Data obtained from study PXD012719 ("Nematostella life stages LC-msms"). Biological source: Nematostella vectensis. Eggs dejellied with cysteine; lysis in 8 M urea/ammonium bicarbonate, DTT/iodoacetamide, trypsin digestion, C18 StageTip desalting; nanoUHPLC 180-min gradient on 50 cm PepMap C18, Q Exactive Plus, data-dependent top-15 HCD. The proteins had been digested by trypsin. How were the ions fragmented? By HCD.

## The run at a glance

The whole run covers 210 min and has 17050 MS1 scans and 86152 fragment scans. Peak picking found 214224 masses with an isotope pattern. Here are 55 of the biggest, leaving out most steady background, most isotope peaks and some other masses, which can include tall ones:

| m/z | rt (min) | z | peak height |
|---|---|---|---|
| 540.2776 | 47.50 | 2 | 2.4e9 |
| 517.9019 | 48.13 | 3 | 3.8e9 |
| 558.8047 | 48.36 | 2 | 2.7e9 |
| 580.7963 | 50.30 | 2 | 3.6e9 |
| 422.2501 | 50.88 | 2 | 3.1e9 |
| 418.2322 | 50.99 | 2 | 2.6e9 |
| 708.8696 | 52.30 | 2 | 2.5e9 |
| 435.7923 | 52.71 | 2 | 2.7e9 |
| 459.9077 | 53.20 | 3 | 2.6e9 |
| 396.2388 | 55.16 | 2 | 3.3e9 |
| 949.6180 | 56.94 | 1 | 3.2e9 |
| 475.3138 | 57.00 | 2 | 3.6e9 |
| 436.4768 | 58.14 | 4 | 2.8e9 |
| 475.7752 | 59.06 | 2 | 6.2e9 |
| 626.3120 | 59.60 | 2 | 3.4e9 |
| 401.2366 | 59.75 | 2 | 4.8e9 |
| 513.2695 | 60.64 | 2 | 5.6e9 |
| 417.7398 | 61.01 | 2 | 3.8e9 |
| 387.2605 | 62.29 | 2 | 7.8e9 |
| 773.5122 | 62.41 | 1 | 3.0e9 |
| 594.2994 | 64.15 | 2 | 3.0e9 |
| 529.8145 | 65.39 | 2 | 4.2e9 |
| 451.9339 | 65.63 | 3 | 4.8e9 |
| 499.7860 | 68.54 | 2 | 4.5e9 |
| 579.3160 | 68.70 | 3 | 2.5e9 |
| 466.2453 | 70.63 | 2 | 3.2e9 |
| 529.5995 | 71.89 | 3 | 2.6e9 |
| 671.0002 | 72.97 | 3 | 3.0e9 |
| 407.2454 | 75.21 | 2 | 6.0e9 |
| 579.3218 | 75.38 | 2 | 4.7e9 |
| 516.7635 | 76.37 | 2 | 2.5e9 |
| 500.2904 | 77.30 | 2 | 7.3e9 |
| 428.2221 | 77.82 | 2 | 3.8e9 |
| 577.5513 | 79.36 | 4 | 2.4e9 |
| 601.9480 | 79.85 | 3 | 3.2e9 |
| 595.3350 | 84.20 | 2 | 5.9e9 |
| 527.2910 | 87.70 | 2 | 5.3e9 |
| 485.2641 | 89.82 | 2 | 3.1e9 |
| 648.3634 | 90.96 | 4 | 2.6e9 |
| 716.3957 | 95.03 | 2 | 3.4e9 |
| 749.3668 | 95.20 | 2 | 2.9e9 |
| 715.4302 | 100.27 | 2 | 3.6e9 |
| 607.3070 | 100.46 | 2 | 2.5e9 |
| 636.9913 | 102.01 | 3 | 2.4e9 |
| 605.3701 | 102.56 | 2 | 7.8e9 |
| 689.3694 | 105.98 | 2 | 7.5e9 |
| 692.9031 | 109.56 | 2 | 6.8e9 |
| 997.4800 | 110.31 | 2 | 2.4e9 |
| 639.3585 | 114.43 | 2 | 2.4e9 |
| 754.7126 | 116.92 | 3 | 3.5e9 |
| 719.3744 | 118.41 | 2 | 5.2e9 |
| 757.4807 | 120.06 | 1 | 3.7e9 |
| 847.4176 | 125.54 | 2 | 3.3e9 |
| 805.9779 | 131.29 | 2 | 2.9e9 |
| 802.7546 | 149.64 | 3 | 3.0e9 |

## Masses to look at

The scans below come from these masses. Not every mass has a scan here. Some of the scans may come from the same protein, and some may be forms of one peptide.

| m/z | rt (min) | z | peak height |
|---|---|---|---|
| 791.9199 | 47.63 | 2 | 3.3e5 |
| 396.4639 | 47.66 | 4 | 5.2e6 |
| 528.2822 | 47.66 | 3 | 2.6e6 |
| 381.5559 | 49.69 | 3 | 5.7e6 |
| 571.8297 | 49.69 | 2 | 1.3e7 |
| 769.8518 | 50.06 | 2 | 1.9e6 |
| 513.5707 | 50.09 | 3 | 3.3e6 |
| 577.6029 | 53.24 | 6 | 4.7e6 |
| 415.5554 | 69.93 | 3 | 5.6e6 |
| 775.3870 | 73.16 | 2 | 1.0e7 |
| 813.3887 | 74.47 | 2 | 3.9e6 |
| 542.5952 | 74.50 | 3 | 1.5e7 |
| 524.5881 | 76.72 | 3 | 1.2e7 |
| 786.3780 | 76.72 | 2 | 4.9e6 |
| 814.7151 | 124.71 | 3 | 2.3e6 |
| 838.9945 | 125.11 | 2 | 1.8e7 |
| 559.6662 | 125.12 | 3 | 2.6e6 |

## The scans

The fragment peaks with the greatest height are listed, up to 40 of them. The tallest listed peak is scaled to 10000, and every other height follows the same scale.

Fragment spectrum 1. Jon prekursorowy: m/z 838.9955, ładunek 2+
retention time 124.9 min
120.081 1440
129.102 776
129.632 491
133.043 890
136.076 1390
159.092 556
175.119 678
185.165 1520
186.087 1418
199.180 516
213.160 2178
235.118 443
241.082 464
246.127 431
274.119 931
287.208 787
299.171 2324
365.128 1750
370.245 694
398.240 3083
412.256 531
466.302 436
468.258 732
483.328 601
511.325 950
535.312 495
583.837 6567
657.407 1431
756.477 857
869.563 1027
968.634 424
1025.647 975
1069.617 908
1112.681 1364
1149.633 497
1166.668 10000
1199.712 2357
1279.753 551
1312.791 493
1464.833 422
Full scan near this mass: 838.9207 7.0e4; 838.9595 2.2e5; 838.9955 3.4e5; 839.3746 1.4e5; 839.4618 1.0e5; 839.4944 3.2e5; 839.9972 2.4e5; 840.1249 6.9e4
Ion assignments:
* 159.092 = imm(W)
* 175.119 = y1
* 185.165 = a2
* 186.087 = internal GQ
* 213.160 = b2
* 299.171 = internal IGQ
* 370.245 = a4
* 398.240 = b4
* 412.256 = internal IGQI
* 483.328 = a5
* 511.325 = b5
* 535.312 = y9^2+
* 583.837 = y10^2+
* 1069.617 = y9
* 1149.633 = y10-NH3
* 1166.668 = y10
* 1279.753 = y11
* 1464.833 = y13
Match: VIGQIPPWLNGTLLR
Probability: 0.90
Protein: Uncharacterized protein (NEMVEDRAFT_v1g241065, A7RVX8)

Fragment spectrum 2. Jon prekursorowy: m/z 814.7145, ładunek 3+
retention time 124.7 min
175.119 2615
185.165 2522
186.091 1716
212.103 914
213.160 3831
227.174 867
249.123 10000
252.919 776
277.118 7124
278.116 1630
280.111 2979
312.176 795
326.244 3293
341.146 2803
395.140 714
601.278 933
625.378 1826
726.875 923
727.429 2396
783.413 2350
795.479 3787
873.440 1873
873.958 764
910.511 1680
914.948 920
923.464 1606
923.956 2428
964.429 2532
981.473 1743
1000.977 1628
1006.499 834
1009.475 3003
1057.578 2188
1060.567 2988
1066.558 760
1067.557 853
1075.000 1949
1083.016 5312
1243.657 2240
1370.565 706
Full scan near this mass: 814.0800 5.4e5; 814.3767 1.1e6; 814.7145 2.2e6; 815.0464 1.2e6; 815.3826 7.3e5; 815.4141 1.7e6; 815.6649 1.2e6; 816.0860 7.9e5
Ion assignments:
* 175.119 = y1
* 227.174 = internal LL
* 249.123 = a2
* 277.118 = b2
* 312.176 = y2
* 625.378 = y5
* 795.479 = y7
* 910.511 = y8
* 914.948 = y15-NH3^2+
* 923.464 = y15^2+
* 1000.977 = y17-NH3^2+
* 1009.475 = y17^2+
* 1057.578 = y9
* 1083.016 = y18^2+
* 1243.657 = y10
Match: FEFGDTSYNHWFDGLSLLHR with an M+1 precursor
Probability: 0.99
Protein: a variant or close relative of Uncharacterized protein (NEMVEDRAFT_v1g241065, A7RVX8)

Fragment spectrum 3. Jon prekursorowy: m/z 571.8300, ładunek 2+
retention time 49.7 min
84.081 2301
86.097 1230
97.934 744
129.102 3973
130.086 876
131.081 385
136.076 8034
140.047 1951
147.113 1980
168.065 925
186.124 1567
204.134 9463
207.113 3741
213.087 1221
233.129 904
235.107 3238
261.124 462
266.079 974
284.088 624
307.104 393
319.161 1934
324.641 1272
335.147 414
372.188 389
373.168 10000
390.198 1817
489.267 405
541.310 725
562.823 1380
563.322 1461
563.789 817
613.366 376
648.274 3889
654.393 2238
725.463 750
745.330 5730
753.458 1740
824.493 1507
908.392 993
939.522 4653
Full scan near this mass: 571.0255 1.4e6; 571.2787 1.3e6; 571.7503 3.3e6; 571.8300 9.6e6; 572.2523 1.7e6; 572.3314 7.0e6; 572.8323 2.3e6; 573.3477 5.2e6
Ion assignments:
* 84.081 = imm(K-NH3)
* 86.097 = imm(L/I)
* 129.102 = y1-H2O
* 130.086 = y1-NH3
* 147.113 = y1
* 186.124 = y2-H2O
* 204.134 = y2
* 319.161 = y3
* 372.188 = y4-H2O
* 373.168 = y4-NH3
* 390.198 = y4
* 489.267 = y5
* 541.310 = b5
* 562.823 = parent-H2O^2+
* 563.322 = parent-NH3^2+
* 654.393 = b6
* 725.463 = a7
* 753.458 = b7
* 824.493 = b8
* 939.522 = b9
Match: RIAEAIVADGK
Probability: 0.99
Protein: Fructose-bisphosphate aldolase (NEMVEDRAFT_v1g244812, A7SF13)

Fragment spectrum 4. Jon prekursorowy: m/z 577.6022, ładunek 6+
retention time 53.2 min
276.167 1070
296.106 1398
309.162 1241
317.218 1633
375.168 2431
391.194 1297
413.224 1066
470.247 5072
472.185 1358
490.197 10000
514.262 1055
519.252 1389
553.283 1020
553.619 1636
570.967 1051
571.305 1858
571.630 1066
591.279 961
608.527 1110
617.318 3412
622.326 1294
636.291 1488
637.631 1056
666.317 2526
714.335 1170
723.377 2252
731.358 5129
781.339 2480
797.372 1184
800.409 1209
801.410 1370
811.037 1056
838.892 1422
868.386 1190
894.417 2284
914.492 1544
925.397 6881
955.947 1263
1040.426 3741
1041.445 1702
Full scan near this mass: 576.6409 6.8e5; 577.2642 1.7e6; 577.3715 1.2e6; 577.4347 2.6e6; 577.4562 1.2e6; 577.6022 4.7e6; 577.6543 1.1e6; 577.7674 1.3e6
Ion assignments:
* 276.167 = y2
* 309.162 = y5^2+
* 375.168 = b3
* 413.224 = y3
* 470.247 = y4
* 472.185 = b4-H2O
* 490.197 = b4
* 591.279 = y10-H2O^2+
* 617.318 = y5
* 714.335 = y6-NH3
* 731.358 = y6
* 894.417 = y7
* 955.947 = b17-H2O^2+
Match: DMKDPHPLHSSIAHPHQESDGTFYNFGHTR with an M+2 precursor
Probability: 0.90
Protein: Uncharacterized protein (NEMVEDRAFT_v1g241065, A7RVX8)

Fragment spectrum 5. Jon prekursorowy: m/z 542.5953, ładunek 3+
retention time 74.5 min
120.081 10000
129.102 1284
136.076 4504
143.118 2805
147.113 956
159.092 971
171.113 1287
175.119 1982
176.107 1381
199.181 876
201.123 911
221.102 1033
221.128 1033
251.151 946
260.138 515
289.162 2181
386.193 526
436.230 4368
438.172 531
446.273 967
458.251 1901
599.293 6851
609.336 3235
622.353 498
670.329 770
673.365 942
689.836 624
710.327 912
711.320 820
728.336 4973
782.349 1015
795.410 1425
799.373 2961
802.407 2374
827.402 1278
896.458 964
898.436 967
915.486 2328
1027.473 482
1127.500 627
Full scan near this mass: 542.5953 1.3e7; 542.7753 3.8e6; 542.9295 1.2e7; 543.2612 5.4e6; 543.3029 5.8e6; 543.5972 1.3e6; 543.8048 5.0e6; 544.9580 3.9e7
Ion assignments:
* 120.081 = imm(F)
* 136.076 = imm(Y)
* 175.119 = y1
* 221.128 = a2
* 251.151 = internal IH
* 289.162 = y2
* 436.230 = y3
* 438.172 = internal HNGE
* 599.293 = y4
* 670.329 = b6
* 710.327 = y5-H2O
* 728.336 = y5
* 782.349 = b7-NH3
* 799.373 = b7
* 827.402 = y6
* 898.436 = b8
* 1027.473 = b9
* 1127.500 = y9
Match: FTIHNGEVEYFNR
Probability: 0.99
Protein: Uncharacterized protein (NEMVEDRAFT_v1g241065, A7RVX8)

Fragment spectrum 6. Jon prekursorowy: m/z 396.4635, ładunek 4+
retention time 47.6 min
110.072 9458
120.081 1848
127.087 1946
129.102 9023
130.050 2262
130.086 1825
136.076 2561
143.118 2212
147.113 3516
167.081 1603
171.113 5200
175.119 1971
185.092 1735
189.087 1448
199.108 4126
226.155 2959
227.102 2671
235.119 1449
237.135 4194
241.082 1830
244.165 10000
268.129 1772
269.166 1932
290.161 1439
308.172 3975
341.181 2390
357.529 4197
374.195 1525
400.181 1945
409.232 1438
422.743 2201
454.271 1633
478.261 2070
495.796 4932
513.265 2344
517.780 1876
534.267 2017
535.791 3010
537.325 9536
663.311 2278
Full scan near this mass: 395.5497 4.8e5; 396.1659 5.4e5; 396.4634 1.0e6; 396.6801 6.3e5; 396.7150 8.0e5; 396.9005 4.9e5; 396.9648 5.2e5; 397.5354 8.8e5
Ion assignments:
* 110.072 = imm(H)
* 129.102 = y1-H2O
* 130.086 = y1-NH3
* 147.113 = y1
* 226.155 = y2-H2O
* 244.165 = y2
* 357.529 = y9^3+
* 374.195 = internal HHV
* 400.181 = internal PSTN
* 422.743 = y7^2+
* 478.261 = y8-H2O^2+
* 513.265 = b5
* 535.791 = y9^2+
Match: IPSTNPEVQHHVPK
Probability: 0.90
Protein: Uncharacterized protein (NEMVEDRAFT_v1g241065, A7RVX8)

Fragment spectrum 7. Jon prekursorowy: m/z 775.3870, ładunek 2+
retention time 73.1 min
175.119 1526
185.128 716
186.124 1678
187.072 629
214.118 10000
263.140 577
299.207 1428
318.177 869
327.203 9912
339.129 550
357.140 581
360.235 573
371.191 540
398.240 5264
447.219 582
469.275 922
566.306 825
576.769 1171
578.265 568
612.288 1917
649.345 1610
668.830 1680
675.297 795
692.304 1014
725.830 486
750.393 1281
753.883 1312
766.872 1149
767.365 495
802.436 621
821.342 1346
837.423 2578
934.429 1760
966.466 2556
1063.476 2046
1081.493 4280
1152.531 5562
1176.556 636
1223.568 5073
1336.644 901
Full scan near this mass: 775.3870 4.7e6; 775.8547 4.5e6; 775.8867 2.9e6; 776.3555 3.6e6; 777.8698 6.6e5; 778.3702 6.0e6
Ion assignments:
* 175.119 = y1
* 185.128 = internal LA
* 186.124 = a2
* 187.072 = internal AD
* 214.118 = b2
* 299.207 = a3
* 327.203 = b3
* 360.235 = y3
* 371.191 = internal LAAD
* 398.240 = b4
* 469.275 = b5
* 576.769 = y11^2+
* 612.288 = y12^2+
* 649.345 = y6
* 668.830 = y13^2+
* 750.393 = y7
* 766.872 = parent-NH3^2+
* 837.423 = y8
* 966.466 = y9
* 1063.476 = y10-H2O
* 1081.493 = y10
* 1152.531 = y11
* 1223.568 = y12
* 1336.644 = y13
Match: [Carbamyl]-GILAADESTGTMGKR
Probability: 0.90
Protein: Fructose-bisphosphate aldolase (NEMVEDRAFT_v1g244812, A7SF13)

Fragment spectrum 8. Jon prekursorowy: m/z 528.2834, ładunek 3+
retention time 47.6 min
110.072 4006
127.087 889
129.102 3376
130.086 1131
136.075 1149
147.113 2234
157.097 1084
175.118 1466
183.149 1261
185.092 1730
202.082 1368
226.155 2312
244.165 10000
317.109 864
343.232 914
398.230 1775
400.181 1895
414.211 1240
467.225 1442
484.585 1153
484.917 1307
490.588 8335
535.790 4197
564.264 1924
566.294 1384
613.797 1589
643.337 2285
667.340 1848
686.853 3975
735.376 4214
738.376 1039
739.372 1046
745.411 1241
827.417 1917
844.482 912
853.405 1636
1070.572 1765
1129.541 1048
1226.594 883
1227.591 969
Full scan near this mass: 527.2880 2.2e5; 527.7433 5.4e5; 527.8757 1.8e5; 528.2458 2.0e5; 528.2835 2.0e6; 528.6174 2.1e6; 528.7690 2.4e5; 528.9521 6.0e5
Same neutral mass as scan 6, in a different charge state and at about the same time. Recurring here: that scan's y1, y2 and y9^2+.
Ion assignments:
* 110.072 = imm(H)
* 129.102 = y1-H2O
* 130.086 = y1-NH3
* 147.113 = y1
* 157.097 = internal PS-CO
* 183.149 = a2
* 185.092 = internal PS
* 226.155 = y2-H2O
* 244.165 = y2
* 343.232 = y3
* 400.181 = internal PSTN
* 490.588 = y13^3+
* 535.790 = y9^2+
* 643.337 = y11^2+
* 686.853 = y12^2+
* 735.376 = y13^2+
* 739.372 = b7
* 745.411 = y6
* 844.482 = y7
* 1070.572 = y9
Match: IPSTNPEVQHHVPK
Probability: 0.99
Protein: Uncharacterized protein (NEMVEDRAFT_v1g241065, A7RVX8)

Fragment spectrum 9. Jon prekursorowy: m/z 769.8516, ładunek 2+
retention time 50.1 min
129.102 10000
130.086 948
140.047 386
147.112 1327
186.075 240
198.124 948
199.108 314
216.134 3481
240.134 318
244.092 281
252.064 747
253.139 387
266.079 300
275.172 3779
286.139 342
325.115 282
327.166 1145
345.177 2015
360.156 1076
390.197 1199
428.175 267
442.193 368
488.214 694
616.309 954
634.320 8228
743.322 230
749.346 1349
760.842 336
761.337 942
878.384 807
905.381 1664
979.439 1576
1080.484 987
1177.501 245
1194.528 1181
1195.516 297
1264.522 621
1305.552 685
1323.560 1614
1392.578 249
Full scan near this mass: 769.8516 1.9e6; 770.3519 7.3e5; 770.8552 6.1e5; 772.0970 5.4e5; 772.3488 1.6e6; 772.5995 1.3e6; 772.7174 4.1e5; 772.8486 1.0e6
Ion assignments:
* 129.102 = y1-H2O
* 130.086 = y1-NH3
* 147.112 = y1
* 198.124 = b2-H2O
* 199.108 = b2-NH3
* 216.134 = b2
* 244.092 = internal EN
* 275.172 = y3
* 327.166 = b3-H2O
* 345.177 = b3
* 360.156 = internal DPF
* 390.197 = y4
* 442.193 = b4-NH3
* 488.214 = internal PFDGA
* 616.309 = y6-H2O
* 634.320 = y6
* 749.346 = y7
* 760.842 = parent-H2O^2+
* 761.337 = parent-NH3^2+
* 878.384 = y8
* 905.381 = b8
* 979.439 = y9
* 1080.484 = y10
* 1177.501 = y11-NH3
* 1194.528 = y11
* 1264.522 = b11
* 1305.552 = y12-H2O
* 1323.560 = y12
* 1392.578 = b13
Match: SKENTTEDPFDGAK
Probability: 0.99
Protein: Uncharacterized protein (NEMVEDRAFT_v1g241065, A7RVX8)

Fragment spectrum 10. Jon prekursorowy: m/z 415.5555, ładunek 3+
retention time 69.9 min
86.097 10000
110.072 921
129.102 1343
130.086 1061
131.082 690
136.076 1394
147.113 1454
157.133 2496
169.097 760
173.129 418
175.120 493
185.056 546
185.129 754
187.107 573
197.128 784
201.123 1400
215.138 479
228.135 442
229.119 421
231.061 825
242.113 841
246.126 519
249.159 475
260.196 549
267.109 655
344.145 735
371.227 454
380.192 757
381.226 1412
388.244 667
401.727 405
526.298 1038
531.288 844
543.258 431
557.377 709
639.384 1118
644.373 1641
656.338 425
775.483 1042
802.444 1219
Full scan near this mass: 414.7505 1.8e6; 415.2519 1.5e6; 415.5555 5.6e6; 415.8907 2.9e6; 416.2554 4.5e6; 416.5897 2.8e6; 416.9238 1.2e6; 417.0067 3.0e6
Ion assignments:
* 86.097 = imm(L/I)
* 110.072 = imm(H)
* 129.102 = y1-H2O
* 130.086 = y1-NH3
* 136.076 = imm(Y)
* 147.113 = y1
* 187.107 = a2
* 201.123 = internal DL-CO
* 229.119 = internal DL
* 231.061 = internal DD
* 260.196 = y2
* 267.109 = internal HE
* 344.145 = internal DDL
* 371.227 = y3-H2O
* 380.192 = internal LHE
* 401.727 = y6^2+
* 526.298 = y4
* 543.258 = internal YLHE
* 639.384 = y5
* 802.444 = y6
Match: VDDLYLHELK
Probability: 0.99
Protein: Uncharacterized protein (NEMVEDRAFT_v1g241065, A7RVX8)

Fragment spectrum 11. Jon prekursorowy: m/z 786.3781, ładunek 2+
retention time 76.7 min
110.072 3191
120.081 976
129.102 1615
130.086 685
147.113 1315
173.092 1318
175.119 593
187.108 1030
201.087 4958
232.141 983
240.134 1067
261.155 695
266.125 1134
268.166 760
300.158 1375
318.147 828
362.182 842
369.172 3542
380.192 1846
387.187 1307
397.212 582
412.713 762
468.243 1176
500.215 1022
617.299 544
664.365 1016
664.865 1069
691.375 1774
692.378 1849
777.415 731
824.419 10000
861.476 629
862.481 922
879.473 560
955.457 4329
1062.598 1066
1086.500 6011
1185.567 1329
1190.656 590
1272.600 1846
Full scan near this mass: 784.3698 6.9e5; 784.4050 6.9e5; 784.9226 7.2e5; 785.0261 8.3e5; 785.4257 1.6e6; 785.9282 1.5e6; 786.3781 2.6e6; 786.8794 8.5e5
Ion assignments:
* 110.072 = imm(H)
* 173.092 = a2
* 175.119 = y1
* 187.108 = internal VS
* 201.087 = b2
* 232.141 = y2
* 300.158 = b3
* 318.147 = internal SVM
* 369.172 = b4-H2O
* 387.187 = b4
* 412.713 = y7^2+
* 468.243 = b5-H2O
* 617.299 = b6
* 824.419 = y7
* 955.457 = y8
* 1086.500 = y9
* 1185.567 = y10
* 1272.600 = y11
Match: AEVSVMMPMNIHGR
Probability: 0.99
Protein: Uncharacterized protein (NEMVEDRAFT_v1g241065, A7RVX8)

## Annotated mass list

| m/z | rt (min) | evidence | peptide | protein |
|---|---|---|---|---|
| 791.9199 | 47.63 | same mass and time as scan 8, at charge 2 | IPSTNPEVQHHVPK | Uncharacterized protein (A7RVX8) |
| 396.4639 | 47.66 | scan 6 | IPSTNPEVQHHVPK | Uncharacterized protein (A7RVX8) |
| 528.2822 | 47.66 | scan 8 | IPSTNPEVQHHVPK | Uncharacterized protein (A7RVX8) |
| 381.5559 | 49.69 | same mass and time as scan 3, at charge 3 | RIAEAIVADGK | Fructose-bisphosphate aldolase (A7SF13) |
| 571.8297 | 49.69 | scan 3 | RIAEAIVADGK | Fructose-bisphosphate aldolase (A7SF13) |
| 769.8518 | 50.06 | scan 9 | SKENTTEDPFDGAK | Uncharacterized protein (A7RVX8) |
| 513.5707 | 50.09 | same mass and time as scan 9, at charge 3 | SKENTTEDPFDGAK | Uncharacterized protein (A7RVX8) |
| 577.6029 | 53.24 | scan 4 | DMKDPHPLHSSIAHPHQESDGTFYNFGHTR with an M+2 precursor | Uncharacterized protein (A7RVX8) |
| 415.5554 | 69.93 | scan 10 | VDDLYLHELK | Uncharacterized protein (A7RVX8) |
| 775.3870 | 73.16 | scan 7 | [Carbamyl]-GILAADESTGTMGKR | Fructose-bisphosphate aldolase (A7SF13) |
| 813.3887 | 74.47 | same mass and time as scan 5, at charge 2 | FTIHNGEVEYFNR | Uncharacterized protein (A7RVX8) |
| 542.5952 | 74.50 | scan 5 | FTIHNGEVEYFNR | Uncharacterized protein (A7RVX8) |
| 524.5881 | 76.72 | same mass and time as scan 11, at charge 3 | AEVSVMMPMNIHGR | Uncharacterized protein (A7RVX8) |
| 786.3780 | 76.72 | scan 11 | AEVSVMMPMNIHGR | Uncharacterized protein (A7RVX8) |
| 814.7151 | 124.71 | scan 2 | FEFGDTSYNHWFDGLSLLHR with an M+1 precursor | a variant or close relative of Uncharacterized protein (A7RVX8) |
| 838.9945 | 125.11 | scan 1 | VIGQIPPWLNGTLLR | Uncharacterized protein (A7RVX8) |
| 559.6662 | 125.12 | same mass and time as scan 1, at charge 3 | VIGQIPPWLNGTLLR | Uncharacterized protein (A7RVX8) |

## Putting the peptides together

- Scans 1, 2, 4, 5, 6, 8, 9, 10 and 11: 8 peptides of Uncharacterized protein (NEMVEDRAFT_v1g241065, A7RVX8) or of its close relatives.
- Scans 3 and 7: 2 peptides of Fructose-bisphosphate aldolase (NEMVEDRAFT_v1g244812, A7SF13). These scans cover residues 15-40 of its 360 residues.